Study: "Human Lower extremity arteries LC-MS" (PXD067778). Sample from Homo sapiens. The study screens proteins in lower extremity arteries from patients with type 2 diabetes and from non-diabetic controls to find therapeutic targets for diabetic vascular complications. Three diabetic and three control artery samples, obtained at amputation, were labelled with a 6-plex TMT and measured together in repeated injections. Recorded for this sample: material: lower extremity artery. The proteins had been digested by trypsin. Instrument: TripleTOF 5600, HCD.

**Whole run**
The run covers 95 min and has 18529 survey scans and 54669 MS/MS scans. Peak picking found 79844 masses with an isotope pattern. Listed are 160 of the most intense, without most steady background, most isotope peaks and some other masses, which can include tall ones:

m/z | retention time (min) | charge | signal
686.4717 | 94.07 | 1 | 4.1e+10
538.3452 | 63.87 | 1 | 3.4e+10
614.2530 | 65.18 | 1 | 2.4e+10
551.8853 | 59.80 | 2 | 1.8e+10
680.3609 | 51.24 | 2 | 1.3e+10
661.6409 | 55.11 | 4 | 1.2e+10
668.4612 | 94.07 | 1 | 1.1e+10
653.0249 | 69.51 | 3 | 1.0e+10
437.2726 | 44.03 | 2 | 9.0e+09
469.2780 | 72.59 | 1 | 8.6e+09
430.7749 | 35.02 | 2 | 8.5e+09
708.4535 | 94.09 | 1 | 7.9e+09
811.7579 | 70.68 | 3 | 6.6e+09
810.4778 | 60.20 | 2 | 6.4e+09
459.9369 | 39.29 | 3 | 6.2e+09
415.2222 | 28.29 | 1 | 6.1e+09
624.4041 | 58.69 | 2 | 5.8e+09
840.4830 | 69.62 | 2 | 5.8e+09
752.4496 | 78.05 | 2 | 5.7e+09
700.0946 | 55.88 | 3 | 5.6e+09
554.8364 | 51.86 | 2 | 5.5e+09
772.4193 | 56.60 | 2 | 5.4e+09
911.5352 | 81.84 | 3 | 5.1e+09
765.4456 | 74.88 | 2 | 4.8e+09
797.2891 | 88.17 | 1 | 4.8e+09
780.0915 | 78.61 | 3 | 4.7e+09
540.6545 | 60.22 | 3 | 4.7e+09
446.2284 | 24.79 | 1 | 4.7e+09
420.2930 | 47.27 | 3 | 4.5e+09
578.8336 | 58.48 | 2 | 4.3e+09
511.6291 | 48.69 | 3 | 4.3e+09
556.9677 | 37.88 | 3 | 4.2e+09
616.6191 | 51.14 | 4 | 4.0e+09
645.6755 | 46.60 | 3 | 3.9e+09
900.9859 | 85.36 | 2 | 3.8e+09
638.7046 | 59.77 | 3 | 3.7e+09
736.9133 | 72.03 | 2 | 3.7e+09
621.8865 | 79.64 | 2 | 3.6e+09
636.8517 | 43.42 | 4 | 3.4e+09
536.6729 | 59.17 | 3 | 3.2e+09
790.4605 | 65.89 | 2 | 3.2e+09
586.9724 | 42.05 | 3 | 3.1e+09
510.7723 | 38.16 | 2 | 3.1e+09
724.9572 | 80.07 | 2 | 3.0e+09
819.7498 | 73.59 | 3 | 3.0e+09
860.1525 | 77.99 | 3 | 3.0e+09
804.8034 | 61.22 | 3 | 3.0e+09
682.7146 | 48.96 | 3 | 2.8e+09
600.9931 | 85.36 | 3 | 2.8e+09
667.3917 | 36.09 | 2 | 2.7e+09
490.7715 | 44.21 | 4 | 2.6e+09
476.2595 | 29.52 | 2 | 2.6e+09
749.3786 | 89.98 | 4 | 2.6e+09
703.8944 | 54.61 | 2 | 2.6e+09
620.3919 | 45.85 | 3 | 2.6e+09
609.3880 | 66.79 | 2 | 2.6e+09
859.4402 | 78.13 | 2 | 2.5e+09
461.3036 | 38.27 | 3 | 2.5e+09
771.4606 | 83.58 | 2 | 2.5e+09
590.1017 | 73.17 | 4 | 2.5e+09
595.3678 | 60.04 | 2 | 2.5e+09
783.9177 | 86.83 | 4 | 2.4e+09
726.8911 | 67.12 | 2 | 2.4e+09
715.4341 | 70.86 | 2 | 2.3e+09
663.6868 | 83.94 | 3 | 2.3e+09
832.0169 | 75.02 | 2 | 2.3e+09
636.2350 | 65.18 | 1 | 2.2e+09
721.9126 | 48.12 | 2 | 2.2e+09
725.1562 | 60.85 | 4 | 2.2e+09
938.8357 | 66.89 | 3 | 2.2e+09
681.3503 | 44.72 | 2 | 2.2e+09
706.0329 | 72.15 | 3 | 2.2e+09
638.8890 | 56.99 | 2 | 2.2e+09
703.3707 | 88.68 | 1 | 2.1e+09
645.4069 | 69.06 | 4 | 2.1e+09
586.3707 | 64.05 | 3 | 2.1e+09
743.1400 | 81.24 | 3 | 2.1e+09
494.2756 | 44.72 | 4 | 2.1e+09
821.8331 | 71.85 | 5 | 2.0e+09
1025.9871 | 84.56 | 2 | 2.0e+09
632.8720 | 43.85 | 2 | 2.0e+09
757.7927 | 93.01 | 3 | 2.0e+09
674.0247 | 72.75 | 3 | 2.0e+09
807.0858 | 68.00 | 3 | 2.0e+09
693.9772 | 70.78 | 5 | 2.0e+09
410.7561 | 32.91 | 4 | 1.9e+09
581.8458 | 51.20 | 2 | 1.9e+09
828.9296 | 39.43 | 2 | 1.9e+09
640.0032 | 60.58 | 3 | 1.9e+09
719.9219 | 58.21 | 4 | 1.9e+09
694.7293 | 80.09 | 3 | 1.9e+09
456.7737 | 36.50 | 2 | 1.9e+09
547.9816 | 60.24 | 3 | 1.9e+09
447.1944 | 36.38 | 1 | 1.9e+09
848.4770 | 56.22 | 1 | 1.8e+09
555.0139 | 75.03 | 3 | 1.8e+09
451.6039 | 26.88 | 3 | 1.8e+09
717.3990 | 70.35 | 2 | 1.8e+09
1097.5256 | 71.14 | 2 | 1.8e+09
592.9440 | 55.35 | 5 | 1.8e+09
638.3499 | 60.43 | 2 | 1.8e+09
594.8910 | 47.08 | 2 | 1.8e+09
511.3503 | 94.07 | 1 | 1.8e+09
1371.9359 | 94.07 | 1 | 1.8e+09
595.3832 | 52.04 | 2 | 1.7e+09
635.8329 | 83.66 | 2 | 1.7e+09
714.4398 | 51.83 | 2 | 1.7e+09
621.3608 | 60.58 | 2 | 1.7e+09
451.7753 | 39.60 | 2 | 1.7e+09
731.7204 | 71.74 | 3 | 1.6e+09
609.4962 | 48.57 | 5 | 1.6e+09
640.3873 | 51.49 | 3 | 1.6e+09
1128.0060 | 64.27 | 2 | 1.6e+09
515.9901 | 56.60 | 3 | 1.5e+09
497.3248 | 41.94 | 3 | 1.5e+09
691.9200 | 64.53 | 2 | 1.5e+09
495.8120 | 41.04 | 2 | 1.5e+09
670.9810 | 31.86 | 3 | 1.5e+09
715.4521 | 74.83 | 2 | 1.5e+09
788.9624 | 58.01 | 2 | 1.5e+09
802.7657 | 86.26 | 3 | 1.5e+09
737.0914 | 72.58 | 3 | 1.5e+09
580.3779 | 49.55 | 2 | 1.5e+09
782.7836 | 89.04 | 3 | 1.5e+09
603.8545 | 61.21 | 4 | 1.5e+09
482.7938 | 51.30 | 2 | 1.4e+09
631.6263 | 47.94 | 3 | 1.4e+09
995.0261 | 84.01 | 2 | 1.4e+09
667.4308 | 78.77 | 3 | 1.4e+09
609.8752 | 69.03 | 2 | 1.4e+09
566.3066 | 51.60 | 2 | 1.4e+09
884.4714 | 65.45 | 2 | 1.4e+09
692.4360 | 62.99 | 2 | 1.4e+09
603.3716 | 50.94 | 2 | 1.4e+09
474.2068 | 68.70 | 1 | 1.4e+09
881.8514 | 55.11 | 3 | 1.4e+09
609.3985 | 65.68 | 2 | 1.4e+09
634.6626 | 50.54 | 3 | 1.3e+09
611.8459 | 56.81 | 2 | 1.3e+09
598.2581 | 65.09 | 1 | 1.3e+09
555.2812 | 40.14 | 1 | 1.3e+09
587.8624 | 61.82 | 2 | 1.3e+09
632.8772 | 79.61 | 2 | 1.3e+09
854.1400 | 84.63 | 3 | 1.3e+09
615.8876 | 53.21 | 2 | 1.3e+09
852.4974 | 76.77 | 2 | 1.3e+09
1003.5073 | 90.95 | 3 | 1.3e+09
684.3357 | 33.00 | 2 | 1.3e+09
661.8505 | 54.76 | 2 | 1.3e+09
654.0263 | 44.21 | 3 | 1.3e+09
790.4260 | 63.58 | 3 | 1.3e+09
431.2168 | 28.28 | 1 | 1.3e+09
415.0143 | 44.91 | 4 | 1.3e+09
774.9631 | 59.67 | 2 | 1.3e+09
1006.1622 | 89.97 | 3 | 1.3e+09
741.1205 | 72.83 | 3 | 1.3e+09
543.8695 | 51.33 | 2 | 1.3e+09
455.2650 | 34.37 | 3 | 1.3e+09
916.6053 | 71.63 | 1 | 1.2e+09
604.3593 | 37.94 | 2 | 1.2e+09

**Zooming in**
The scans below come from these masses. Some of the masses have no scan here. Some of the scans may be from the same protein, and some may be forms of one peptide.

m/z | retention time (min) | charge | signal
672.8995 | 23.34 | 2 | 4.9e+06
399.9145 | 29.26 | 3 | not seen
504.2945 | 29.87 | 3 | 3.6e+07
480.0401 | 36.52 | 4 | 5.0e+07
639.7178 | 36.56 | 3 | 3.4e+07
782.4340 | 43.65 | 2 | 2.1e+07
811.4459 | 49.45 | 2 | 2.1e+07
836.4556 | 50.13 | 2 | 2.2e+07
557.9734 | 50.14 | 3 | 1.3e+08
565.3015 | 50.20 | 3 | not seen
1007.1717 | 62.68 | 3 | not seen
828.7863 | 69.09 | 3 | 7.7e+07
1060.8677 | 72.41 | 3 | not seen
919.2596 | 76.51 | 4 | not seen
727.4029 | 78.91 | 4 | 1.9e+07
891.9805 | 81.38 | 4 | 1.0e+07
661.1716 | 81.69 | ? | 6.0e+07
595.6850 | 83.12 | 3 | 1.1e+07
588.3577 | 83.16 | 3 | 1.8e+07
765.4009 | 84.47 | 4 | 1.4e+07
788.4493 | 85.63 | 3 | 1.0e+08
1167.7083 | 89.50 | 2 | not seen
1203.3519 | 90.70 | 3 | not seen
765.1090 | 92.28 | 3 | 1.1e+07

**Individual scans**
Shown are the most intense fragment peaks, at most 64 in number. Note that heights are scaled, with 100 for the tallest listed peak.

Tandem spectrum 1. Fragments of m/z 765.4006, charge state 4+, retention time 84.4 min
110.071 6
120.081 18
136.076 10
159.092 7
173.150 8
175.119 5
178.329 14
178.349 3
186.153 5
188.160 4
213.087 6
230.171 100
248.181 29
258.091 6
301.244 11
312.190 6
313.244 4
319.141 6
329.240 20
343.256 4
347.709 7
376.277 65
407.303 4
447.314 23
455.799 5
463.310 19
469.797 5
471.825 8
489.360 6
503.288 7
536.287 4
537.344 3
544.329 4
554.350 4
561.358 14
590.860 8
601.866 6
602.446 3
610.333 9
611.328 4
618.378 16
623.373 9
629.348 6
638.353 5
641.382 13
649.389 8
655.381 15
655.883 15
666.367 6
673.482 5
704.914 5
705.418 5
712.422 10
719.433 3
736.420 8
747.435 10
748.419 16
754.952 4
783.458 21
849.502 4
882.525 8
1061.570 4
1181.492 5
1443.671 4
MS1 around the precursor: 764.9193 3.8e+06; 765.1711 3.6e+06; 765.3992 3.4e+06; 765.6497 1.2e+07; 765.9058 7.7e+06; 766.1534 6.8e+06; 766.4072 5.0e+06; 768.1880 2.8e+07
Call: [TMT6plex]-VPAGSAAVFPC[Carbamidomethyl]IASGYPTPDISWSK[TMT6plex] and a sodium ion in place of a proton (+21.982 Da), position not fixed by the fragments
Estimated probability: 40%
Not ruled out: other (60%)
From: Basement membrane-specific heparan sulfate proteoglycan core protein (HSPG2, P98160), if the peptide is right
Interpreted peaks:
110.071 6 none
120.081 18 imm. F
136.076 10 imm. Y
159.092 7 imm. W
173.150 8 none
175.119 5 none
178.329 14 none
178.349 3 none
186.153 5 none
188.160 4 none
213.087 6 none
230.171 100 whole tag
248.181 29 none
258.091 6 none
301.244 11 a1
312.190 6 none
313.244 4 none
319.141 6 none
329.240 20 b1
343.256 4 none
347.709 7 none
376.277 65 y1
407.303 4 none
447.314 23 none
455.799 5 none
463.310 19 y2
469.797 5 none
471.825 8 none
489.360 6 none
503.288 7 none
536.287 4 none
537.344 3 none
544.329 4 none
554.350 4 b4
561.358 14 none
590.860 8 none
601.866 6 none
602.446 3 none
610.333 9 none
611.328 4 none
618.378 16 none
623.373 9 b5-H2O
629.348 6 none
638.353 5 none
641.382 13 b5
649.389 8 y3
655.381 15 none
655.883 15 none
666.367 6 none
673.482 5 none
704.914 5 none
705.418 5 none
712.422 10 b6
719.433 3 none
736.420 8 y4
747.435 10 none
748.419 16 none
754.952 4 none
783.458 21 b7
849.502 4 y5
882.525 8 b8
1061.570 4 none
1181.492 5 none
1443.671 4 none

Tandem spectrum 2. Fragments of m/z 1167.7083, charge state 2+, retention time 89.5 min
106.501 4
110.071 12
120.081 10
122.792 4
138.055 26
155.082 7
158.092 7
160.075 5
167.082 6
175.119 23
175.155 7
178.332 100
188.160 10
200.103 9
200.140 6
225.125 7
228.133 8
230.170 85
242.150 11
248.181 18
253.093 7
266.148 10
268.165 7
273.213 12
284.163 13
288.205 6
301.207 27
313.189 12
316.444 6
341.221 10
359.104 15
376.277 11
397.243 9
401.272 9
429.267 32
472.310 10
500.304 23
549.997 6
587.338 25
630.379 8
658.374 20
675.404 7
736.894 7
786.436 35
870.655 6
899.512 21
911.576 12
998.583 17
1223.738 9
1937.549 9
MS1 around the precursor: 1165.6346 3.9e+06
Call: [TMT6plex]-AQASAQLVIQALPSVLINIR
Estimated probability: 99%
From: Basement membrane-specific heparan sulfate proteoglycan core protein (HSPG2, P98160)
Interpreted peaks:
106.501 4 none
110.071 12 none
120.081 10 none
122.792 4 none
138.055 26 none
155.082 7 none
158.092 7 y1-NH3
160.075 5 none
167.082 6 none
175.119 23 y1
175.155 7 none
178.332 100 none
188.160 10 none
200.103 9 none
200.140 6 none
225.125 7 none
228.133 8 none
230.170 85 whole tag
242.150 11 none
248.181 18 none
253.093 7 none
266.148 10 internal PSV-H2O
268.165 7 none
273.213 12 a1
284.163 13 internal PSV
288.205 6 y2
301.207 27 b1
313.189 12 internal AQL
316.444 6 none
341.221 10 internal QLV
359.104 15 none
376.277 11 none
397.243 9 internal LPSV
401.272 9 a2
429.267 32 b2
472.310 10 a3
500.304 23 b3
549.997 6 none
587.338 25 b4
630.379 8 a5
658.374 20 b5
675.404 7 none
736.894 7 none
786.436 35 b6
870.655 6 none
899.512 21 b7
911.576 12 y8
998.583 17 b8
1223.738 9 y11
1937.549 9 none

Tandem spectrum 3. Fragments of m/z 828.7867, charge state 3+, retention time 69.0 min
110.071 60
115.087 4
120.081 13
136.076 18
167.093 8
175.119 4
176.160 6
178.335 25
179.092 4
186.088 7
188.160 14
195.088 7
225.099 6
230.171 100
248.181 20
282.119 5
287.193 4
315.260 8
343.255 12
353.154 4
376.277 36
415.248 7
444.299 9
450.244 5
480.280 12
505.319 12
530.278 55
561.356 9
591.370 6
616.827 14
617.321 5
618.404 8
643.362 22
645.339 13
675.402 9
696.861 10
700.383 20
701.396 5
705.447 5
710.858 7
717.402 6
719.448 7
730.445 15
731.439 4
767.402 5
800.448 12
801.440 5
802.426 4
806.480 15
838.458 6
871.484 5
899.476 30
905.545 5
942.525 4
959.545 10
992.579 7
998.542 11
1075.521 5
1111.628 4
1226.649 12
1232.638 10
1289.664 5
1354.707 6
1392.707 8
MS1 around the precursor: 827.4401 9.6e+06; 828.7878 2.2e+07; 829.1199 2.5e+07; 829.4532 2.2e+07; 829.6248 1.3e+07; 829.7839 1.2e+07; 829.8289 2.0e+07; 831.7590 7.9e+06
Call: [TMT6plex]-ITFRPDSADGMLLYNGQK[TMT6plex]
Estimated probability: 99%
From: Basement membrane-specific heparan sulfate proteoglycan core protein (HSPG2, P98160)
Interpreted peaks:
110.071 60 none
115.087 4 none
120.081 13 imm. F
136.076 18 imm. Y
167.093 8 none
175.119 4 none
176.160 6 none
178.335 25 none
179.092 4 none
186.088 7 none
188.160 14 none
195.088 7 none
225.099 6 none
230.171 100 whole tag
248.181 20 none
282.119 5 none
287.193 4 none
315.260 8 a1
343.255 12 b1
353.154 4 none
376.277 36 y1
415.248 7 none
444.299 9 b2
450.244 5 none
480.280 12 b6++
505.319 12 none
530.278 55 none
561.356 9 y3
591.370 6 b3
616.827 14 b9++
617.321 5 none
618.404 8 none
643.362 22 none
645.339 13 b10++
675.402 9 y4
696.861 10 none
700.383 20 none
701.396 5 none
705.447 5 none
710.858 7 b11++
717.402 6 none
719.448 7 none
730.445 15 b4-NH3
731.439 4 none
767.402 5 b12++
800.448 12 none
801.440 5 none
802.426 4 none
806.480 15 none
838.458 6 y5
871.484 5 none
899.476 30 none
905.545 5 none
942.525 4 b6-NH3
959.545 10 b6
992.579 7 none
998.542 11 none
1075.521 5 none
1111.628 4 none
1226.649 12 none
1232.638 10 b9
1289.664 5 b10
1354.707 6 none
1392.707 8 none
Another precursor seems to contribute: [TMT6plex]-GQDLGQAVLDAGHSVSTLEK[TMT6plex] [z=3] - 415.248 = b2, 505.319 = y2, 530.278 = b3, 618.404 = y3, 643.362 = b4, 700.383 = b5, 719.448 = y4, 806.480 = y5, 899.476 = b7, 905.545 = y6, 992.579 = y7, 998.542 = b8, 1111.628 = b9, 1226.649 = b10

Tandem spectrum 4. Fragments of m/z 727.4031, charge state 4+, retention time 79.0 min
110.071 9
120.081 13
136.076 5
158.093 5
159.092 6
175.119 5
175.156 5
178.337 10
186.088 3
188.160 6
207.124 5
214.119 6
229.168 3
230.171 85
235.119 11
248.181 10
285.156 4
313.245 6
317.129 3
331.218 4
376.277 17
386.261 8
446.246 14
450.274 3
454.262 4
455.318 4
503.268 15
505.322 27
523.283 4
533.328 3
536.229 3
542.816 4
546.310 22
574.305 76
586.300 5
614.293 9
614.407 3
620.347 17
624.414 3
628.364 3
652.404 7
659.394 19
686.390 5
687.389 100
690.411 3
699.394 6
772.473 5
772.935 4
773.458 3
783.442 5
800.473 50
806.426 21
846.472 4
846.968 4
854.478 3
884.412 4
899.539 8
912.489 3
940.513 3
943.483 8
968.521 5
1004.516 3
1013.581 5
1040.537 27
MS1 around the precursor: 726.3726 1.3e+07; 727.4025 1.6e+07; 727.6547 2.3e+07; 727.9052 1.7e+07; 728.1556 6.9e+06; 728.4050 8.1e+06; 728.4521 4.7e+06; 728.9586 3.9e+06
Call: [TMT6plex]-TDGALLVNAMFFK[TMT6plex]PHWDEK[TMT6plex]
Estimated probability: 99%
From: Serpin H1 (SERPINH1, P50454)
Interpreted peaks:
110.071 9 imm. H
120.081 13 imm. F
136.076 5 none
158.093 5 internal NA-CO
159.092 6 imm. W
175.119 5 none
175.156 5 none
178.337 10 none
186.088 3 internal NA
188.160 6 none
207.124 5 internal PH-CO
214.119 6 internal VN
229.168 3 none
230.171 85 whole tag
235.119 11 internal PH
248.181 10 none
285.156 4 internal VNA
313.245 6 none
317.129 3 internal NAM
331.218 4 b1
376.277 17 y1
386.261 8 none
446.246 14 b2
450.274 3 none
454.262 4 none
455.318 4 internal K[TMT6plex]P
503.268 15 b3
505.322 27 y2
523.283 4 none
533.328 3 none
536.229 3 internal PHWD
542.816 4 none
546.310 22 a4
574.305 76 b4
586.300 5 none
614.293 9 none
614.407 3 none
620.347 17 y3
624.414 3 none
628.364 3 none
652.404 7 internal FFK[TMT6plex]
659.394 19 a5
686.390 5 none
687.389 100 b5
690.411 3 none
699.394 6 y7++
772.473 5 a6
772.935 4 y8++
773.458 3 none
783.442 5 internal MFFK[TMT6plex]
800.473 50 b6
806.426 21 y4
846.472 4 y9++
846.968 4 y9++ iso1
854.478 3 none
884.412 4 none
899.539 8 b7
912.489 3 none
940.513 3 none
943.483 8 y5
968.521 5 none
1004.516 3 none
1013.581 5 b8
1040.537 27 y6

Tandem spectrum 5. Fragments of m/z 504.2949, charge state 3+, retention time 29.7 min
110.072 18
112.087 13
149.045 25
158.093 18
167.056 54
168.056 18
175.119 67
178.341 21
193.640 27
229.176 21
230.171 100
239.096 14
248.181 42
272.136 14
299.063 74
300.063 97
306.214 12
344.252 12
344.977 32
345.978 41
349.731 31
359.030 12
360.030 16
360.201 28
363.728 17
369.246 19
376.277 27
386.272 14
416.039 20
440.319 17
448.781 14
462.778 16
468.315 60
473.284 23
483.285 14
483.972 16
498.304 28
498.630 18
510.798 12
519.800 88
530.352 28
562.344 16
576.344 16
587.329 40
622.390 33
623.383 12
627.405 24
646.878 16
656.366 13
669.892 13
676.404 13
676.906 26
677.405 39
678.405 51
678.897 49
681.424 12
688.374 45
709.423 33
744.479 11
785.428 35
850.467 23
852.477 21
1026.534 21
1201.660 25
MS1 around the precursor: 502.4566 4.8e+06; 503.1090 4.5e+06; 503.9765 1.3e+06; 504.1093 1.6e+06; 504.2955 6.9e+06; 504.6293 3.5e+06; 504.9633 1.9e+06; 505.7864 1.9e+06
Call: [TMT6plex]-RVPGSPTNLANR
Estimated probability: 99%
From: Basement membrane-specific heparan sulfate proteoglycan core protein (HSPG2, P98160)
Interpreted peaks:
110.072 18 none
112.087 13 imm. R-NH3
149.045 25 none
158.093 18 y1-NH3
167.056 54 none
168.056 18 none
175.119 67 y1
178.341 21 none
193.640 27 b1++
229.176 21 none
230.171 100 whole tag
239.096 14 none
248.181 42 none
272.136 14 y2-NH3
299.063 74 none
300.063 97 none
306.214 12 none
344.252 12 none
344.977 32 none
345.978 41 none
349.731 31 none
359.030 12 none
360.030 16 none
360.201 28 y3
363.728 17 b5++
369.246 19 none
376.277 27 none
386.272 14 b1
416.039 20 none
440.319 17 none
448.781 14 none
462.778 16 b7++
468.315 60 b2-NH3
473.284 23 y4
483.285 14 none
483.972 16 none
498.304 28 none
498.630 18 none
510.798 12 b8-H2O++
519.800 88 b8++
530.352 28 none
562.344 16 none
576.344 16 b9++
587.329 40 y5
622.390 33 b4-NH3
623.383 12 none
627.405 24 none
646.878 16 none
656.366 13 none
669.892 13 none
676.404 13 none
676.906 26 none
677.405 39 none
678.405 51 none
678.897 49 none
681.424 12 none
688.374 45 y6
709.423 33 b5-NH3
744.479 11 none
785.428 35 y7
850.467 23 none
852.477 21 none
1026.534 21 y10
1201.660 25 none

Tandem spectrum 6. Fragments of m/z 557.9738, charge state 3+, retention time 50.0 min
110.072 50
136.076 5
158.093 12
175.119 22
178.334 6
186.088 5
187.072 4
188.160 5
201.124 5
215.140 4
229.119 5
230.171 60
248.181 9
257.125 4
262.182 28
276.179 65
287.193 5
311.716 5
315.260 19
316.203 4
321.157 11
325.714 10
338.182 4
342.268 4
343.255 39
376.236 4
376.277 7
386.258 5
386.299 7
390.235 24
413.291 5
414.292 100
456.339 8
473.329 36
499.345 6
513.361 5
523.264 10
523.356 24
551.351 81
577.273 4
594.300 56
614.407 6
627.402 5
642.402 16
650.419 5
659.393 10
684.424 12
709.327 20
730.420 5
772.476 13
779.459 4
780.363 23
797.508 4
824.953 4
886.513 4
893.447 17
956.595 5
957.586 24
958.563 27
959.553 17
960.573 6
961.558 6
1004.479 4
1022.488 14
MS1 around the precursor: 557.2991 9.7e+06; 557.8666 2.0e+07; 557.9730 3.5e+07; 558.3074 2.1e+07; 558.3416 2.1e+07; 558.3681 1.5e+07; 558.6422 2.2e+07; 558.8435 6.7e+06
Call: [TMT6plex]-IAHVELADAGQYR
Estimated probability: 99%
From: Basement membrane-specific heparan sulfate proteoglycan core protein (HSPG2, P98160)
Interpreted peaks:
110.072 50 imm. H
136.076 5 imm. Y
158.093 12 y1-NH3
175.119 22 y1
178.334 6 none
186.088 5 internal GQ
187.072 4 internal AD
188.160 5 none
201.124 5 internal VE-CO
215.140 4 none
229.119 5 internal VE
230.171 60 whole tag
248.181 9 none
257.125 4 internal AGQ
262.182 28 none
276.179 65 b3++
287.193 5 none
311.716 5 none
315.260 19 a1
316.203 4 none
321.157 11 y2-NH3
325.714 10 b4++
338.182 4 y2
342.268 4 none
343.255 39 b1
376.236 4 none
376.277 7 none
386.258 5 none
386.299 7 a2
390.235 24 b5++
413.291 5 none
414.292 100 b2
456.339 8 none
473.329 36 none
499.345 6 none
513.361 5 none
523.264 10 y4
523.356 24 a3
551.351 81 b3
577.273 4 y5-NH3
594.300 56 y5
614.407 6 none
627.402 5 none
642.402 16 none
650.419 5 b4
659.393 10 none
684.424 12 none
709.327 20 y6
730.420 5 none
772.476 13 none
779.459 4 b5
780.363 23 y7
797.508 4 none
824.953 4 none
886.513 4 none
893.447 17 y8
956.595 5 none
957.586 24 none
958.563 27 none
959.553 17 none
960.573 6 none
961.558 6 none
1004.479 4 y9-H2O
1022.488 14 y9

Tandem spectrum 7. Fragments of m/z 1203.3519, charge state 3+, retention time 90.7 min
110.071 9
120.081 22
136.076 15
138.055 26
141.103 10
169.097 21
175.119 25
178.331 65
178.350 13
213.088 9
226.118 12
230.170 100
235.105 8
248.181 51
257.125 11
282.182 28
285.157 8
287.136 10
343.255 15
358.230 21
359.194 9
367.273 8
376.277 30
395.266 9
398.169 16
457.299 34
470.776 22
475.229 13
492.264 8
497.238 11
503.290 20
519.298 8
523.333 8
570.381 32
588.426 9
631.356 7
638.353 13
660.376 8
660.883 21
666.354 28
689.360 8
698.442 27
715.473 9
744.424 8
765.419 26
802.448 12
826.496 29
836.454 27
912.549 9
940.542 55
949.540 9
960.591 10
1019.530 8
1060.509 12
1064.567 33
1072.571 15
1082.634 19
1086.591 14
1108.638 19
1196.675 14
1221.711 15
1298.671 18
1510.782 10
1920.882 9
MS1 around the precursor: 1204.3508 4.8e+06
Call: [TMT6plex]-QVIQQNPALLPALLQQLGQENPQLLQQISR
Estimated probability: 99%
From: UV excision repair protein RAD23 homolog A (RAD23A, P54725)
Interpreted peaks:
110.071 9 none
120.081 22 none
136.076 15 none
138.055 26 none
141.103 10 none
169.097 21 none
175.119 25 y1
178.331 65 none
178.350 13 none
213.088 9 none
226.118 12 none
230.170 100 whole tag
235.105 8 none
248.181 51 none
257.125 11 none
282.182 28 internal PAL
285.157 8 none
287.136 10 none
343.255 15 none
358.230 21 b1
359.194 9 none
367.273 8 none
376.277 30 none
395.266 9 internal PALL
398.169 16 none
457.299 34 b2
470.776 22 none
475.229 13 none
492.264 8 none
497.238 11 none
503.290 20 y4
519.298 8 none
523.333 8 none
570.381 32 b3
588.426 9 none
631.356 7 y5
638.353 13 none
660.376 8 none
660.883 21 none
666.354 28 none
689.360 8 none
698.442 27 b4
715.473 9 none
744.424 8 y6
765.419 26 none
802.448 12 none
826.496 29 b5
836.454 27 none
912.549 9 a6
940.542 55 b6
949.540 9 none
960.591 10 none
1019.530 8 none
1060.509 12 none
1064.567 33 none
1072.571 15 none
1082.634 19 y9
1086.591 14 none
1108.638 19 b8
1196.675 14 y10
1221.711 15 b9
1298.671 18 none
1510.782 10 y13
1920.882 9 none

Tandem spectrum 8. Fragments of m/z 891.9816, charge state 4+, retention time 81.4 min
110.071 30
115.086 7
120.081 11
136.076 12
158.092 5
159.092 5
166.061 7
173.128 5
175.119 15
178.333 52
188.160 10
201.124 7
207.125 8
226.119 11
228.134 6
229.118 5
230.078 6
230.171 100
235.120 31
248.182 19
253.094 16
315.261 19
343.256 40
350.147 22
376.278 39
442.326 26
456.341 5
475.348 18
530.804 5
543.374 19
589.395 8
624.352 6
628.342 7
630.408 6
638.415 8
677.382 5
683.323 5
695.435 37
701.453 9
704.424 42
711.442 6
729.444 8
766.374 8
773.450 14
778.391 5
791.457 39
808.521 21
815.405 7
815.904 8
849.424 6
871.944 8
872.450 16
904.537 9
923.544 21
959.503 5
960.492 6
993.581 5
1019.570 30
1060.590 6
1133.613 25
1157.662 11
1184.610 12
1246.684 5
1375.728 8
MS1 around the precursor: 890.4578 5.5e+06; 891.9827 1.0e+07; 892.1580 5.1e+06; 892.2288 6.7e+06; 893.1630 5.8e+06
Call: [TMT6plex]-C[Carbamidomethyl]TATNAAGTTQSHVLLLVQALPQISMPQEVR picked at isotope +1
Estimated probability: 55%
Not ruled out: other (45%)
From: Basement membrane-specific heparan sulfate proteoglycan core protein (HSPG2, P98160), if the peptide is right
Interpreted peaks:
110.071 30 imm. H
115.086 7 none
120.081 11 none
136.076 12 none
158.092 5 y1-NH3
159.092 5 none
166.061 7 none
173.128 5 none
175.119 15 y1
178.333 52 none
188.160 10 none
201.124 7 none
207.125 8 none
226.119 11 none
228.134 6 none
229.118 5 none
230.078 6 none
230.171 100 whole tag
235.120 31 none
248.182 19 none
253.094 16 none
315.261 19 none
343.256 40 none
350.147 22 none
376.278 39 none
442.326 26 none
456.341 5 none
475.348 18 none
530.804 5 none
543.374 19 none
589.395 8 none
624.352 6 none
628.342 7 y5
630.408 6 none
638.415 8 none
677.382 5 none
683.323 5 none
695.435 37 none
701.453 9 none
704.424 42 none
711.442 6 none
729.444 8 none
766.374 8 none
773.450 14 none
778.391 5 none
791.457 39 none
808.521 21 none
815.405 7 b14++
815.904 8 b14++ iso1
849.424 6 none
871.944 8 b15++
872.450 16 b15++ iso1
904.537 9 none
923.544 21 none
959.503 5 y8
960.492 6 none
993.581 5 none
1019.570 30 none
1060.590 6 none
1133.613 25 none
1157.662 11 none
1184.610 12 y10
1246.684 5 none
1375.728 8 none

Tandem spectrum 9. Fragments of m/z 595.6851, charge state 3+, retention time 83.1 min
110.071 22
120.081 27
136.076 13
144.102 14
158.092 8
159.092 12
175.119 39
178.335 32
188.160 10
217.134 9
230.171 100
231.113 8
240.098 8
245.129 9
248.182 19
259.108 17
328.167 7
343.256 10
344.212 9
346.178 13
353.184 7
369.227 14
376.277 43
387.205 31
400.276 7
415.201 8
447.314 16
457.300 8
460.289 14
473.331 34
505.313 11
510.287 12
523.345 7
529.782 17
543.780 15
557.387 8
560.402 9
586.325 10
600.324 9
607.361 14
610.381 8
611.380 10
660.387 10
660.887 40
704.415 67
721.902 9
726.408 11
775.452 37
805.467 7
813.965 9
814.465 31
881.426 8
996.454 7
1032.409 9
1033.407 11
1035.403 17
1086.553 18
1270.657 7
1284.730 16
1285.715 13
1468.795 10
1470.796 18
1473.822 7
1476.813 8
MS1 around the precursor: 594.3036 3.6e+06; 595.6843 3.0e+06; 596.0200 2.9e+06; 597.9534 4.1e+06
Call: [TMT6plex]-LGLQYMELIPK[TMT6plex] plus a sodium ion in place of a proton (+21.982 Da), site not determined
Estimated probability: 40%
Not ruled out: other (60%)
From: LIM and cysteine-rich domains protein 1 (LMCD1, Q9NZU5), if the peptide is right
Interpreted peaks:
110.071 22 none
120.081 27 none
136.076 13 imm. Y
144.102 14 none
158.092 8 none
159.092 12 none
175.119 39 none
178.335 32 none
188.160 10 none
217.134 9 none
230.171 100 whole tag
231.113 8 none
240.098 8 none
245.129 9 none
248.182 19 none
259.108 17 none
328.167 7 none
343.256 10 b1
344.212 9 none
346.178 13 none
353.184 7 none
369.227 14 none
376.277 43 y1
387.205 31 none
400.276 7 b2
415.201 8 none
447.314 16 none
457.300 8 none
460.289 14 none
473.331 34 y2
505.313 11 none
510.287 12 none
523.345 7 none
529.782 17 none
543.780 15 none
557.387 8 none
560.402 9 none
586.325 10 none
600.324 9 none
607.361 14 none
610.381 8 none
611.380 10 none
660.387 10 none
660.887 40 none
704.415 67 none
721.902 9 y10++
726.408 11 none
775.452 37 none
805.467 7 none
813.965 9 none
814.465 31 none
881.426 8 none
996.454 7 none
1032.409 9 none
1033.407 11 none
1035.403 17 none
1086.553 18 b7
1270.657 7 none
1284.730 16 none
1285.715 13 none
1468.795 10 none
1470.796 18 none
1473.822 7 none
1476.813 8 none

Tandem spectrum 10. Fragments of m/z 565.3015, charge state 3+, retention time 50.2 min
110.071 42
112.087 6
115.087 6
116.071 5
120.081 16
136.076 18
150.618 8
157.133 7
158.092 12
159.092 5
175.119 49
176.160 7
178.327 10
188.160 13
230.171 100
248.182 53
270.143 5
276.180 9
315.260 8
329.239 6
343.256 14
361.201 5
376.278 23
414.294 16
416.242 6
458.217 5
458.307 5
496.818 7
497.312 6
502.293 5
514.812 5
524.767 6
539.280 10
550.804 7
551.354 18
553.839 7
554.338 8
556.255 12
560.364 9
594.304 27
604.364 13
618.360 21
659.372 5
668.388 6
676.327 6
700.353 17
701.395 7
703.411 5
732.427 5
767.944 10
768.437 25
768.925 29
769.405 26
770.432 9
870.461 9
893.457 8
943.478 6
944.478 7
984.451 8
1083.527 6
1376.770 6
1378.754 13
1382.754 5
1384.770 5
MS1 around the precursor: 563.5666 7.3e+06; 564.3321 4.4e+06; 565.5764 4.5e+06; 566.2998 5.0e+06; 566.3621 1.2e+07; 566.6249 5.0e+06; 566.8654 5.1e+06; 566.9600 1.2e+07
Relative to scan 6, this peptide measures about 21.98 Da heavier. Shared peaks include scan 6's b1, b2, b3, b3++, y1, y5 and y8.
Call: [TMT6plex]-IAHVELADAGQYR plus a sodium ion in place of a proton (+21.982 Da), site not determined
Estimated probability: 90%
From: Basement membrane-specific heparan sulfate proteoglycan core protein (HSPG2, P98160)
Interpreted peaks:
110.071 42 imm. H
112.087 6 imm. R-NH3
115.087 6 none
116.071 5 none
120.081 16 none
136.076 18 imm. Y
150.618 8 none
157.133 7 none
158.092 12 y1-NH3
159.092 5 none
175.119 49 y1
176.160 7 none
178.327 10 none
188.160 13 none
230.171 100 whole tag
248.182 53 none
270.143 5 none
276.180 9 b3++
315.260 8 a1
329.239 6 none
343.256 14 b1
361.201 5 none
376.278 23 none
414.294 16 b2
416.242 6 none
458.217 5 none
458.307 5 none
496.818 7 none
497.312 6 none
502.293 5 none
514.812 5 none
524.767 6 none
539.280 10 none
550.804 7 b8++
551.354 18 b3
553.839 7 none
554.338 8 none
556.255 12 none
560.364 9 none
594.304 27 y5
604.364 13 none
618.360 21 none
659.372 5 none
668.388 6 none
676.327 6 y12++
700.353 17 none
701.395 7 none
703.411 5 none
732.427 5 none
767.944 10 none
768.437 25 none
768.925 29 none
769.405 26 none
770.432 9 none
870.461 9 none
893.457 8 y8
943.478 6 none
944.478 7 none
984.451 8 none
1083.527 6 none
1376.770 6 none
1378.754 13 none
1382.754 5 none
1384.770 5 none

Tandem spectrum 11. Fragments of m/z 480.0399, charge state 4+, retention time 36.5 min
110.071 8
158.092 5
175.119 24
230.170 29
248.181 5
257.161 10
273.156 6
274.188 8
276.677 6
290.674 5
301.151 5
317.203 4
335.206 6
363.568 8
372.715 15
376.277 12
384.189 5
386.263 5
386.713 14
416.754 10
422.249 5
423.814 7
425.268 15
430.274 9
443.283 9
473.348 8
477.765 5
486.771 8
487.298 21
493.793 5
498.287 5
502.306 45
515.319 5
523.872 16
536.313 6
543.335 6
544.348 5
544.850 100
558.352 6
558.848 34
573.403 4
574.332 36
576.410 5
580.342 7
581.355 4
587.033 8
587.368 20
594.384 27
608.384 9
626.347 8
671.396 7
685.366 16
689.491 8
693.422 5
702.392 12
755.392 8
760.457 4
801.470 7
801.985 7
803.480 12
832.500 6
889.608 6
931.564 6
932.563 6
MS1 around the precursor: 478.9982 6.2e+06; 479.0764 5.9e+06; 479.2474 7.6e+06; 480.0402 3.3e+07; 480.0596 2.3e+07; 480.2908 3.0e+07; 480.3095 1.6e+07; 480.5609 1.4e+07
Call: [TMT6plex]-VGGHLRPGIVQSGGVVR
Estimated probability: 99%
From: Basement membrane-specific heparan sulfate proteoglycan core protein (HSPG2, P98160)
Interpreted peaks:
110.071 8 imm. H
158.092 5 y1-NH3
175.119 24 y1
230.170 29 whole tag
248.181 5 none
257.161 10 y2-NH3
273.156 6 none
274.188 8 y2
276.677 6 none
290.674 5 b4++
301.151 5 internal SGGV
317.203 4 none
335.206 6 b8+++
363.568 8 none
372.715 15 none
376.277 12 none
384.189 5 none
386.263 5 b2
386.713 14 none
416.754 10 b6-NH3++
422.249 5 none
423.814 7 none
425.268 15 b6++
430.274 9 y4
443.283 9 b3
473.348 8 none
477.765 5 none
486.771 8 none
487.298 21 y5
493.793 5 b8-NH3++
498.287 5 none
502.306 45 b8++
515.319 5 none
523.872 16 none
536.313 6 none
543.335 6 none
544.348 5 none
544.850 100 none
558.352 6 none
558.848 34 b9++
573.403 4 none
574.332 36 y6
576.410 5 none
580.342 7 b4
581.355 4 none
587.033 8 none
587.368 20 none
594.384 27 none
608.384 9 b10++
626.347 8 none
671.396 7 none
685.366 16 y7-NH3
689.491 8 none
693.422 5 b5
702.392 12 y7
755.392 8 none
760.457 4 none
801.470 7 y8
801.985 7 none
803.480 12 none
832.500 6 b6-NH3
889.608 6 none
931.564 6 none
932.563 6 none

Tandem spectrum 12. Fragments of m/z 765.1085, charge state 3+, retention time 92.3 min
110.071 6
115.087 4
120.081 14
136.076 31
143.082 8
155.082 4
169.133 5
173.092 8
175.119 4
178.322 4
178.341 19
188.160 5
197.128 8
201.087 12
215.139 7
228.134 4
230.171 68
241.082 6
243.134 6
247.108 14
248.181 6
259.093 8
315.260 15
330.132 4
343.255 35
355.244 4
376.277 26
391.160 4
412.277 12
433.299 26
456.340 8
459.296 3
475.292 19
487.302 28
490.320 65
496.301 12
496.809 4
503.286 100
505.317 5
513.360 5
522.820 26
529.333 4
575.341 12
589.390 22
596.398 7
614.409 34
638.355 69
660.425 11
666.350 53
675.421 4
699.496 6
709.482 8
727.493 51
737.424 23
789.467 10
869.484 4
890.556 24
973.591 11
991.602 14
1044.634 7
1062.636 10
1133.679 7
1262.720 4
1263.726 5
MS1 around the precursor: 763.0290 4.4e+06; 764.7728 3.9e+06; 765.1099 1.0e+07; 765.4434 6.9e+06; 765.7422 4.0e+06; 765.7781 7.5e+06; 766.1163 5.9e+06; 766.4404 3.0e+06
Call: [TMT6plex]-LLGTIYTAAEEIEAVGGK[TMT6plex]
Estimated probability: 99%
From: Hydroxysteroid dehydrogenase-like protein 2 (HSDL2, Q6YN16)
Interpreted peaks:
110.071 6 none
115.087 4 internal AA-CO
120.081 14 none
136.076 31 imm. Y
143.082 8 internal AA
155.082 4 internal TA-H2O
169.133 5 none
173.092 8 internal TA
175.119 4 none
178.322 4 none
178.341 19 none
188.160 5 none
197.128 8 internal TI-H2O
201.087 12 internal AE
215.139 7 internal TI
228.134 4 internal AVG
230.171 68 whole tag
241.082 6 internal EE-H2O
243.134 6 internal EI
247.108 14 none
248.181 6 none
259.093 8 internal EE
315.260 15 a1
330.132 4 internal AEE
343.255 35 b1
355.244 4 none
376.277 26 y1
391.160 4 none
412.277 12 none
433.299 26 y2
456.340 8 b2
459.296 3 none
475.292 19 none
487.302 28 none
490.320 65 y3
496.301 12 none
496.809 4 none
503.286 100 none
505.317 5 none
513.360 5 b3
522.820 26 none
529.333 4 none
575.341 12 none
589.390 22 y4
596.398 7 b4-H2O
614.409 34 b4
638.355 69 none
660.425 11 y5
666.350 53 none
675.421 4 none
699.496 6 a5
709.482 8 b5-H2O
727.493 51 b5
737.424 23 none
789.467 10 y6
869.484 4 none
890.556 24 b6
973.591 11 b7-H2O
991.602 14 b7
1044.634 7 b8-H2O
1062.636 10 b8
1133.679 7 b9
1262.720 4 b10
1263.726 5 b10 iso1

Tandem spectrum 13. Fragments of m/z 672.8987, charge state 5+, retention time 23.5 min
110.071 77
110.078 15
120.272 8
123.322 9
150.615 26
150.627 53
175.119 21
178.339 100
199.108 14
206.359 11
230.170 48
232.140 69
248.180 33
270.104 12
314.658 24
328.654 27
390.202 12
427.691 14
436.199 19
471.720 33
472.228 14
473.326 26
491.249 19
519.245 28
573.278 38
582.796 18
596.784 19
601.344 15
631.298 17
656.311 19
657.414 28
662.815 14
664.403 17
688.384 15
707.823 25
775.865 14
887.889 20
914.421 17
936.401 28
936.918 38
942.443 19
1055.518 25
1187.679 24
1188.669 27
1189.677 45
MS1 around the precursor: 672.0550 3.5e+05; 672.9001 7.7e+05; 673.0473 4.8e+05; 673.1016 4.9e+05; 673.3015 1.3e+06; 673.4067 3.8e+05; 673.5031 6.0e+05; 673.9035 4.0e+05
Call: [TMT6plex]-C[Carbamidomethyl]EHSQALHC[Carbamidomethyl]HPEAC[Carbamidomethyl]GPDATC[Carbamidomethyl]VNRPDGR
Estimated probability: 99%
From: Basement membrane-specific heparan sulfate proteoglycan core protein (HSPG2, P98160)
Interpreted peaks:
110.071 77 imm. H
110.078 15 none
120.272 8 none
123.322 9 none
150.615 26 none
150.627 53 none
175.119 21 y1
178.339 100 none
199.108 14 none
206.359 11 none
230.170 48 whole tag
232.140 69 y2
248.180 33 none
270.104 12 none
314.658 24 none
328.654 27 b3++
390.202 12 b1
427.691 14 b5-NH3++
436.199 19 b5++
471.720 33 b6++
472.228 14 y13+++
473.326 26 none
491.249 19 a2
519.245 28 b2
573.278 38 y10++
582.796 18 none
596.784 19 b8++
601.344 15 none
631.298 17 none
656.311 19 b3
657.414 28 none
662.815 14 none
664.403 17 none
688.384 15 none
707.823 25 y13++
775.865 14 none
887.889 20 y16++
914.421 17 none
936.401 28 y17++
936.918 38 none
942.443 19 b6
1055.518 25 b7
1187.679 24 none
1188.669 27 none
1189.677 45 none

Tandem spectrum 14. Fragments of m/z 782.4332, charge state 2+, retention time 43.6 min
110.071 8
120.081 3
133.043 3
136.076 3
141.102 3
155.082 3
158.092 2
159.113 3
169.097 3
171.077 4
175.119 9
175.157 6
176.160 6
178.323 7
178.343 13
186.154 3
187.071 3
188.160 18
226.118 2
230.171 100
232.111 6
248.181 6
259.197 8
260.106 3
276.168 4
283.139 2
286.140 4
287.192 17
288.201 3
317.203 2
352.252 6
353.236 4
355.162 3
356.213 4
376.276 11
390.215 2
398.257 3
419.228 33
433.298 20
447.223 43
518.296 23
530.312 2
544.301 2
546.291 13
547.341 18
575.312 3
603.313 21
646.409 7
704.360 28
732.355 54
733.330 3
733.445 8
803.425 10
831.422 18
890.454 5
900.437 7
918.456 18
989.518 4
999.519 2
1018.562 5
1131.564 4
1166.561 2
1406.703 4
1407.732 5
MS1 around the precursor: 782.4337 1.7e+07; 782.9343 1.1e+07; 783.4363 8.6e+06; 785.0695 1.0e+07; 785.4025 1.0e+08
Call: [TMT6plex]-GC[Carbamidomethyl]VGEVSVNGK[TMT6plex]
Estimated probability: 99%
From: Basement membrane-specific heparan sulfate proteoglycan core protein (HSPG2, P98160)
Interpreted peaks:
110.071 8 none
120.081 3 none
133.043 3 imm. C(cam)
136.076 3 none
141.102 3 none
155.082 3 none
158.092 2 none
159.113 3 none
169.097 3 none
171.077 4 none
175.119 9 none
175.157 6 none
176.160 6 none
178.323 7 none
178.343 13 none
186.154 3 none
187.071 3 internal GE
188.160 18 none
226.118 2 none
230.171 100 whole tag
232.111 6 internal C[Carbamidomethyl]V-CO
248.181 6 none
259.197 8 a1
260.106 3 internal C[Carbamidomethyl]V
276.168 4 none
283.139 2 none
286.140 4 internal VGE
287.192 17 b1
288.201 3 none
317.203 2 none
352.252 6 none
353.236 4 none
355.162 3 none
356.213 4 none
376.276 11 y1
390.215 2 none
398.257 3 none
419.228 33 a2
433.298 20 y2
447.223 43 b2
518.296 23 a3
530.312 2 y3-NH3
544.301 2 none
546.291 13 b3
547.341 18 y3
575.312 3 none
603.313 21 b4
646.409 7 y4
704.360 28 a5
732.355 54 b5
733.330 3 none
733.445 8 y5
803.425 10 a6
831.422 18 b6
890.454 5 none
900.437 7 b7-H2O
918.456 18 b7
989.518 4 none
999.519 2 b8-H2O
1018.562 5 none
1131.564 4 b9
1166.561 2 none
1406.703 4 none
1407.732 5 none

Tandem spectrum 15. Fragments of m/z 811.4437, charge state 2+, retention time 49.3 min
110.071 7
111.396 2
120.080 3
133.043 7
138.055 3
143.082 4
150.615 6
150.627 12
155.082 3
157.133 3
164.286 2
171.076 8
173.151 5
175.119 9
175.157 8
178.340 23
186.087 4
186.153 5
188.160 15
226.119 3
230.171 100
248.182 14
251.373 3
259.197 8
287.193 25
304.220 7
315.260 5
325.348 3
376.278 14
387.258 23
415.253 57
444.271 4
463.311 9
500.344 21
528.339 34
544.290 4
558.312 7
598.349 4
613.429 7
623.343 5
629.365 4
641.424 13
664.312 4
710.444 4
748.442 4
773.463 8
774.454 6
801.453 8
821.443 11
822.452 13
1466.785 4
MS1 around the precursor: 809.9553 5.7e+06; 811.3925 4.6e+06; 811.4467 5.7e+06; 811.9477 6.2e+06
Call: [TMT6plex]-GQLLC[Carbamidomethyl]PTC[Carbamidomethyl]SK[TMT6plex]
Estimated probability: 99%
From: LIM and cysteine-rich domains protein 1 (LMCD1, Q9NZU5)
Interpreted peaks:
110.071 7 none
111.396 2 none
120.080 3 none
133.043 7 imm. C(cam)
138.055 3 none
143.082 4 none
150.615 6 none
150.627 12 none
155.082 3 none
157.133 3 none
164.286 2 none
171.076 8 none
173.151 5 none
175.119 9 none
175.157 8 none
178.340 23 none
186.087 4 none
186.153 5 none
188.160 15 none
226.119 3 none
230.171 100 whole tag
248.182 14 none
251.373 3 none
259.197 8 a1
287.193 25 b1
304.220 7 none
315.260 5 none
325.348 3 none
376.278 14 y1
387.258 23 a2
415.253 57 b2
444.271 4 none
463.311 9 y2
500.344 21 a3
528.339 34 b3
544.290 4 none
558.312 7 none
598.349 4 none
613.429 7 a4
623.343 5 y3
629.365 4 none
641.424 13 b4
664.312 4 none
710.444 4 none
748.442 4 none
773.463 8 a5
774.454 6 none
801.453 8 b5
821.443 11 y5
822.452 13 none
1466.785 4 none

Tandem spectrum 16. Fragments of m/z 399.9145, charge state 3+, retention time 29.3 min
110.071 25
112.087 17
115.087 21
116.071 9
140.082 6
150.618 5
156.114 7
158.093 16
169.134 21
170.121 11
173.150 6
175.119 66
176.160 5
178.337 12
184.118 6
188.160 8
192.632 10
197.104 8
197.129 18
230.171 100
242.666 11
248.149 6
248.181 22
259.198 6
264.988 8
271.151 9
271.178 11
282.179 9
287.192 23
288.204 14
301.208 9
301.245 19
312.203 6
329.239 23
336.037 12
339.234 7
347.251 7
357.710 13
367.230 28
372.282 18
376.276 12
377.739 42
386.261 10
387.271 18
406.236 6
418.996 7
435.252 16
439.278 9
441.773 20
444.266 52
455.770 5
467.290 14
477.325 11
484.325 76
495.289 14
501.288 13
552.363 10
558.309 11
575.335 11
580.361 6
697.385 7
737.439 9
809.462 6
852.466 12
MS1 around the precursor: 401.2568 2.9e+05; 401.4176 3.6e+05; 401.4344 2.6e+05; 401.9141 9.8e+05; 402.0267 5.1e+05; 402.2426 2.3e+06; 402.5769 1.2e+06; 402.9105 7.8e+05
Call: [TMT6plex]-VN[Deamidated]GGRPVLR
Estimated probability: 99%
From: Basement membrane-specific heparan sulfate proteoglycan core protein (HSPG2, P98160)
Interpreted peaks:
110.071 25 none
112.087 17 imm. R-NH3
115.087 21 none
116.071 9 none
140.082 6 none
150.618 5 none
156.114 7 none
158.093 16 y1-NH3
169.134 21 internal PV-CO
170.121 11 none
173.150 6 none
175.119 66 y1
176.160 5 none
178.337 12 none
184.118 6 none
188.160 8 none
192.632 10 none
197.104 8 none
197.129 18 internal PV
230.171 100 whole tag
242.666 11 y4++
248.149 6 none
248.181 22 none
259.198 6 none
264.988 8 none
271.151 9 internal GGR
271.178 11 y2-NH3
282.179 9 none
287.192 23 none
288.204 14 y2
301.208 9 none
301.245 19 a1
312.203 6 y5-NH3++
329.239 23 b1
336.037 12 none
339.234 7 none
347.251 7 none
357.710 13 b5++
367.230 28 none
372.282 18 none
376.276 12 none
377.739 42 y7++
386.261 10 none
387.271 18 y3
406.236 6 b6++
418.996 7 none
435.252 16 y8++
439.278 9 none
441.773 20 none
444.266 52 b2
455.770 5 b7++
467.290 14 none
477.325 11 none
484.325 76 y4
495.289 14 none
501.288 13 b3
552.363 10 none
558.309 11 b4
575.335 11 none
580.361 6 none
697.385 7 b5-NH3
737.439 9 y7-NH3
809.462 6 none
852.466 12 y8-NH3

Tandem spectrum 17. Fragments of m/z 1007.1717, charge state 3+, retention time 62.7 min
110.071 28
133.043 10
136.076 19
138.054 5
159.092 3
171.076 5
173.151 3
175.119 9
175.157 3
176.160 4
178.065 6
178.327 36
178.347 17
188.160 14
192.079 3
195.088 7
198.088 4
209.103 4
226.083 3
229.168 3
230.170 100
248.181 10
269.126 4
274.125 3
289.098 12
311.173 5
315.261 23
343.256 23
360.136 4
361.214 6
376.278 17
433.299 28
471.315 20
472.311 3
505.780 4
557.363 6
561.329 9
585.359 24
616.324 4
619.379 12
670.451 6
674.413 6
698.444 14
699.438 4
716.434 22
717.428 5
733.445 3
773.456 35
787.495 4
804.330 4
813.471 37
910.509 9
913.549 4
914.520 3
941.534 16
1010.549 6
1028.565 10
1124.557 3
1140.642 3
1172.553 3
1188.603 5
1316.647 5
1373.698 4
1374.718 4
Call: [TMT6plex]-IQNLDQSC[Carbamidomethyl]QGTYIC[Carbamidomethyl]QAHGPWGK[TMT6plex]
Estimated probability: 99%
From: Basement membrane-specific heparan sulfate proteoglycan core protein (HSPG2, P98160)
Interpreted peaks:
110.071 28 imm. H
133.043 10 imm. C(cam)
136.076 19 imm. Y
138.054 5 none
159.092 3 imm. W
171.076 5 none
173.151 3 none
175.119 9 none
175.157 3 none
176.160 4 none
178.065 6 none
178.327 36 none
178.347 17 none
188.160 14 none
192.079 3 none
195.088 7 internal HG
198.088 4 none
209.103 4 internal AH
226.083 3 none
229.168 3 none
230.170 100 whole tag
248.181 10 none
269.126 4 none
274.125 3 internal IC[Carbamidomethyl]
289.098 12 internal C[Carbamidomethyl]Q
311.173 5 none
315.261 23 a1
343.256 23 b1
360.136 4 internal C[Carbamidomethyl]QA
361.214 6 none
376.278 17 y1
433.299 28 y2
471.315 20 b2
472.311 3 none
505.780 4 none
557.363 6 a3
561.329 9 none
585.359 24 b3
616.324 4 none
619.379 12 y3
670.451 6 a4
674.413 6 none
698.444 14 b4
699.438 4 none
716.434 22 y4
717.428 5 none
733.445 3 none
773.456 35 y5
787.495 4 none
804.330 4 none
813.471 37 b5
910.509 9 y6
913.549 4 none
914.520 3 none
941.534 16 b6
1010.549 6 b7-H2O
1028.565 10 b7
1124.557 3 none
1140.642 3 none
1172.553 3 none
1188.603 5 b8
1316.647 5 b9
1373.698 4 none
1374.718 4 none

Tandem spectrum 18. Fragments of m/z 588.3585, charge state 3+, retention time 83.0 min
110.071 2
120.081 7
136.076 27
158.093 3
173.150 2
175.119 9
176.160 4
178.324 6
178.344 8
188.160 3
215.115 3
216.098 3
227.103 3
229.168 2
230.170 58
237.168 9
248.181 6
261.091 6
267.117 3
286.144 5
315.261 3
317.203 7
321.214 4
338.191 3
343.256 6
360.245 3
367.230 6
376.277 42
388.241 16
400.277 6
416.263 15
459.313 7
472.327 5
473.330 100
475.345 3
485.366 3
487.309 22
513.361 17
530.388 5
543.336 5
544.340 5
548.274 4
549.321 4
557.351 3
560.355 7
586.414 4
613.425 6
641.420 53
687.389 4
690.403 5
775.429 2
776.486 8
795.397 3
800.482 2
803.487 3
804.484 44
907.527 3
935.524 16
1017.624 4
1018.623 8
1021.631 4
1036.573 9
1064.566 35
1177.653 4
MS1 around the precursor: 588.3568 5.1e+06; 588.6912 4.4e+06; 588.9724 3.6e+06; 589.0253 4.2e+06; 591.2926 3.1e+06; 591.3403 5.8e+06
Call: [TMT6plex]-LGLQYMELIPK[TMT6plex]
Estimated probability: 99%
From: LIM and cysteine-rich domains protein 1 (LMCD1, Q9NZU5)
Interpreted peaks:
110.071 2 none
120.081 7 none
136.076 27 imm. Y
158.093 3 none
173.150 2 none
175.119 9 none
176.160 4 none
178.324 6 none
178.344 8 none
188.160 3 none
215.115 3 none
216.098 3 none
227.103 3 none
229.168 2 none
230.170 58 whole tag
237.168 9 y2++
248.181 6 none
261.091 6 internal ME
267.117 3 none
286.144 5 none
315.261 3 a1
317.203 7 none
321.214 4 none
338.191 3 none
343.256 6 b1
360.245 3 none
367.230 6 none
376.277 42 y1
388.241 16 none
400.277 6 b2
416.263 15 none
459.313 7 none
472.327 5 none
473.330 100 y2
475.345 3 none
485.366 3 a3
487.309 22 none
513.361 17 b3
530.388 5 none
543.336 5 none
544.340 5 none
548.274 4 none
549.321 4 none
557.351 3 none
560.355 7 none
586.414 4 y3
613.425 6 a4
641.420 53 b4
687.389 4 none
690.403 5 none
775.429 2 none
776.486 8 a5
795.397 3 none
800.482 2 none
803.487 3 none
804.484 44 b5
907.527 3 a6
935.524 16 b6
1017.624 4 none
1018.623 8 none
1021.631 4 none
1036.573 9 a7
1064.566 35 b7
1177.653 4 b8

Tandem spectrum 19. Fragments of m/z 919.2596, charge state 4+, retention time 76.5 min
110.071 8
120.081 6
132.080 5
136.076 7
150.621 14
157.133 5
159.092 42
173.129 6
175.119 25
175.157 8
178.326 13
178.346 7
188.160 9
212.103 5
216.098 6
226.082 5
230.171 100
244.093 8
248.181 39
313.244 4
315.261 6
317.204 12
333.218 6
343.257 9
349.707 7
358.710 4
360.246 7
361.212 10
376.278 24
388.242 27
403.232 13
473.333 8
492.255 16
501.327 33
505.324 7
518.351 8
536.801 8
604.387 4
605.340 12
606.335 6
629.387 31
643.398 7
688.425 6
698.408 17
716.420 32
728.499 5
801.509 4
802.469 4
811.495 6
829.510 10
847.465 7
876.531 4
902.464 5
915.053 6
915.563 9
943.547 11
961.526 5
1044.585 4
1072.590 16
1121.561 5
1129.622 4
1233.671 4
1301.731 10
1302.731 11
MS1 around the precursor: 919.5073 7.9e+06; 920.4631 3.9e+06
Call: [TMT6plex]-SALQSINEWAAQTTDGK[TMT6plex]LPEVTK[TMT6plex]DVER
Estimated probability: 90%
From: Serpin H1 (SERPINH1, P50454)
Interpreted peaks:
110.071 8 none
120.081 6 none
132.080 5 none
136.076 7 none
150.621 14 none
157.133 5 none
159.092 42 imm. W
173.129 6 none
175.119 25 y1
175.157 8 none
178.326 13 none
178.346 7 none
188.160 9 none
212.103 5 none
216.098 6 none
226.082 5 none
230.171 100 whole tag
244.093 8 none
248.181 39 none
313.244 4 none
315.261 6 none
317.204 12 b1
333.218 6 none
343.257 9 none
349.707 7 none
358.710 4 none
360.246 7 a2
361.212 10 none
376.278 24 none
388.242 27 b2
403.232 13 y3
473.333 8 a3
492.255 16 none
501.327 33 b3
505.324 7 none
518.351 8 none
536.801 8 none
604.387 4 none
605.340 12 none
606.335 6 none
629.387 31 b4
643.398 7 internal DGK[TMT6plex]L
688.425 6 a5
698.408 17 b5-H2O
716.420 32 b5
728.499 5 none
801.509 4 a6
802.469 4 none
811.495 6 b6-H2O
829.510 10 b6
847.465 7 none
876.531 4 none
902.464 5 none
915.053 6 y12++
915.563 9 y12++ iso1
943.547 11 b7
961.526 5 none
1044.585 4 none
1072.590 16 b8
1121.561 5 none
1129.622 4 none
1233.671 4 none
1301.731 10 y9
1302.731 11 y9 iso1

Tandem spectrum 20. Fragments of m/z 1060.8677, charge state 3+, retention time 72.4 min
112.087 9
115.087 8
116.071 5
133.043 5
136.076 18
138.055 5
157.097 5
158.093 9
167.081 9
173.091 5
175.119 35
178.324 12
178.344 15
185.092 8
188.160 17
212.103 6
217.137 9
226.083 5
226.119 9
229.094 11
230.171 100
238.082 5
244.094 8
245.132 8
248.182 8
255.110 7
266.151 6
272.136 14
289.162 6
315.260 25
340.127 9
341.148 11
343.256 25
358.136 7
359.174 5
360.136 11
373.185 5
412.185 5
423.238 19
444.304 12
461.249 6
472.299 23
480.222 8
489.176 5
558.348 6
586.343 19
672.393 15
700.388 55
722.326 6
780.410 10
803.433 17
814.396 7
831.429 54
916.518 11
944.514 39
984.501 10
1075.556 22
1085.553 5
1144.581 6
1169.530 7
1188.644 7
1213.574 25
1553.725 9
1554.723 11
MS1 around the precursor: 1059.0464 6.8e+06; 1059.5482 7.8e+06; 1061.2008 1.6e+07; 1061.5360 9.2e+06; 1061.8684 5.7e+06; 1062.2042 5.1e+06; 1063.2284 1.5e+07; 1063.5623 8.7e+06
Call: [TMT6plex]-LENNMLMLPSVRPQDAGTYVC[Carbamidomethyl]TATNR
Estimated probability: 99%
From: Basement membrane-specific heparan sulfate proteoglycan core protein (HSPG2, P98160)
Interpreted peaks:
112.087 9 imm. R-NH3
115.087 8 none
116.071 5 none
133.043 5 imm. C(cam)
136.076 18 imm. Y
138.055 5 none
157.097 5 internal PS-CO
158.093 9 y1-NH3
167.081 9 internal PS-H2O
173.091 5 internal TA
175.119 35 y1
178.324 12 none
178.344 15 none
185.092 8 internal PS
188.160 17 none
212.103 6 none
217.137 9 internal ML-CO
226.083 5 internal EN-H2O
226.119 9 internal PQ
229.094 11 internal NN
230.171 100 whole tag
238.082 5 none
244.094 8 internal EN
245.132 8 internal ML
248.182 8 none
255.110 7 none
266.151 6 none
272.136 14 y2-NH3
289.162 6 y2
315.260 25 a1
340.127 9 internal ENN-H2O
341.148 11 internal PQD
343.256 25 b1
358.136 7 internal ENN
359.174 5 internal NML
360.136 11 internal NNM
373.185 5 y3-NH3
412.185 5 internal PQDA
423.238 19 none
444.304 12 a2
461.249 6 y4
472.299 23 b2
480.222 8 none
489.176 5 internal ENNM
558.348 6 a3
586.343 19 b3
672.393 15 a4
700.388 55 b4
722.326 6 y6
780.410 10 none
803.433 17 a5
814.396 7 b5-NH3
831.429 54 b5
916.518 11 a6
944.514 39 b6
984.501 10 none
1075.556 22 b7
1085.553 5 none
1144.581 6 none
1169.530 7 none
1188.644 7 b8
1213.574 25 y11
1553.725 9 y14
1554.723 11 y14 iso1

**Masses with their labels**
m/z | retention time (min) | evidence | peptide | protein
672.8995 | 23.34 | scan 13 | [TMT6plex]-C[Carbamidomethyl]EHSQALHC[Carbamidomethyl]HPEAC[Carbamidomethyl]GPDATC[Carbamidomethyl]VNRPDGR | HSPG2
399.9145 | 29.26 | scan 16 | [TMT6plex]-VN[Deamidated]GGRPVLR | HSPG2
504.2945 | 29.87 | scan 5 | [TMT6plex]-RVPGSPTNLANR | HSPG2
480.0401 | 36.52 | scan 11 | [TMT6plex]-VGGHLRPGIVQSGGVVR | HSPG2
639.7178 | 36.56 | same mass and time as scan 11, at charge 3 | [TMT6plex]-VGGHLRPGIVQSGGVVR | HSPG2
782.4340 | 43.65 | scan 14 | [TMT6plex]-GC[Carbamidomethyl]VGEVSVNGK[TMT6plex] | HSPG2
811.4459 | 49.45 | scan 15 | [TMT6plex]-GQLLC[Carbamidomethyl]PTC[Carbamidomethyl]SK[TMT6plex] | LMCD1
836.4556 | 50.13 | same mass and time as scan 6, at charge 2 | [TMT6plex]-IAHVELADAGQYR | HSPG2
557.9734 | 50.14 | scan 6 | [TMT6plex]-IAHVELADAGQYR | HSPG2
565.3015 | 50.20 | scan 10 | [TMT6plex]-IAHVELADAGQYR plus a sodium ion in place of a proton (+21.982 Da), site not determined | HSPG2
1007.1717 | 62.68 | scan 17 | [TMT6plex]-IQNLDQSC[Carbamidomethyl]QGTYIC[Carbamidomethyl]QAHGPWGK[TMT6plex] | HSPG2
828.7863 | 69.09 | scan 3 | [TMT6plex]-ITFRPDSADGMLLYNGQK[TMT6plex] | HSPG2
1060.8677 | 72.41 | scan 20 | [TMT6plex]-LENNMLMLPSVRPQDAGTYVC[Carbamidomethyl]TATNR | HSPG2
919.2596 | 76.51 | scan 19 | [TMT6plex]-SALQSINEWAAQTTDGK[TMT6plex]LPEVTK[TMT6plex]DVER | SERPINH1
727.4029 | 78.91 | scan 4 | [TMT6plex]-TDGALLVNAMFFK[TMT6plex]PHWDEK[TMT6plex] | SERPINH1
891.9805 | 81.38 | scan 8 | [TMT6plex]-C[Carbamidomethyl]TATNAAGTTQSHVLLLVQALPQISMPQEVR picked at isotope +1 (uncertain) | HSPG2, if the peptide is right
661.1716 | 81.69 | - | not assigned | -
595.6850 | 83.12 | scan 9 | [TMT6plex]-LGLQYMELIPK[TMT6plex] plus a sodium ion in place of a proton (+21.982 Da), site not determined (only a guess) | LMCD1, if the peptide is right
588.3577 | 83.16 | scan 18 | [TMT6plex]-LGLQYMELIPK[TMT6plex] | LMCD1
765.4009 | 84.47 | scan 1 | [TMT6plex]-VPAGSAAVFPC[Carbamidomethyl]IASGYPTPDISWSK[TMT6plex] + a sodium ion in place of a proton (+21.982 Da) (site open) (only a guess) | HSPG2, if the peptide is right
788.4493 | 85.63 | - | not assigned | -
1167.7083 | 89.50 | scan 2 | [TMT6plex]-AQASAQLVIQALPSVLINIR | HSPG2
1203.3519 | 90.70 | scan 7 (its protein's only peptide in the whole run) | [TMT6plex]-QVIQQNPALLPALLQQLGQENPQLLQQISR | RAD23A (rests on one peptide)
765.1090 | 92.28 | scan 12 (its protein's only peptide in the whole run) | [TMT6plex]-LLGTIYTAAEEIEAVGGK[TMT6plex] | HSDL2 (rests on one peptide)

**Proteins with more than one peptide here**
- Scans 2, 3, 5, 6, 10, 11, 13, 14, 16, 17 and 20: 10 peptides of Basement membrane-specific heparan sulfate proteoglycan core protein (HSPG2, P98160). These scans cover residues 3453-3494, 3525-3554, 3621-3646, 3690-3719, 3880-3906, 4029-4037 and 4075-4085 of its 4391 residues. Scans 1 and 8 may belong here too.
- Scans 4 and 19: 2 peptides of Serpin H1 (SERPINH1, P50454). These scans cover residues 168-213 of its 418 residues.
- Scans 15 and 18: 2 peptides of LIM and cysteine-rich domains protein 1 (LMCD1, Q9NZU5). These scans cover residues 129-139 and 352-361 of its 365 residues. Scan 9 may belong here too.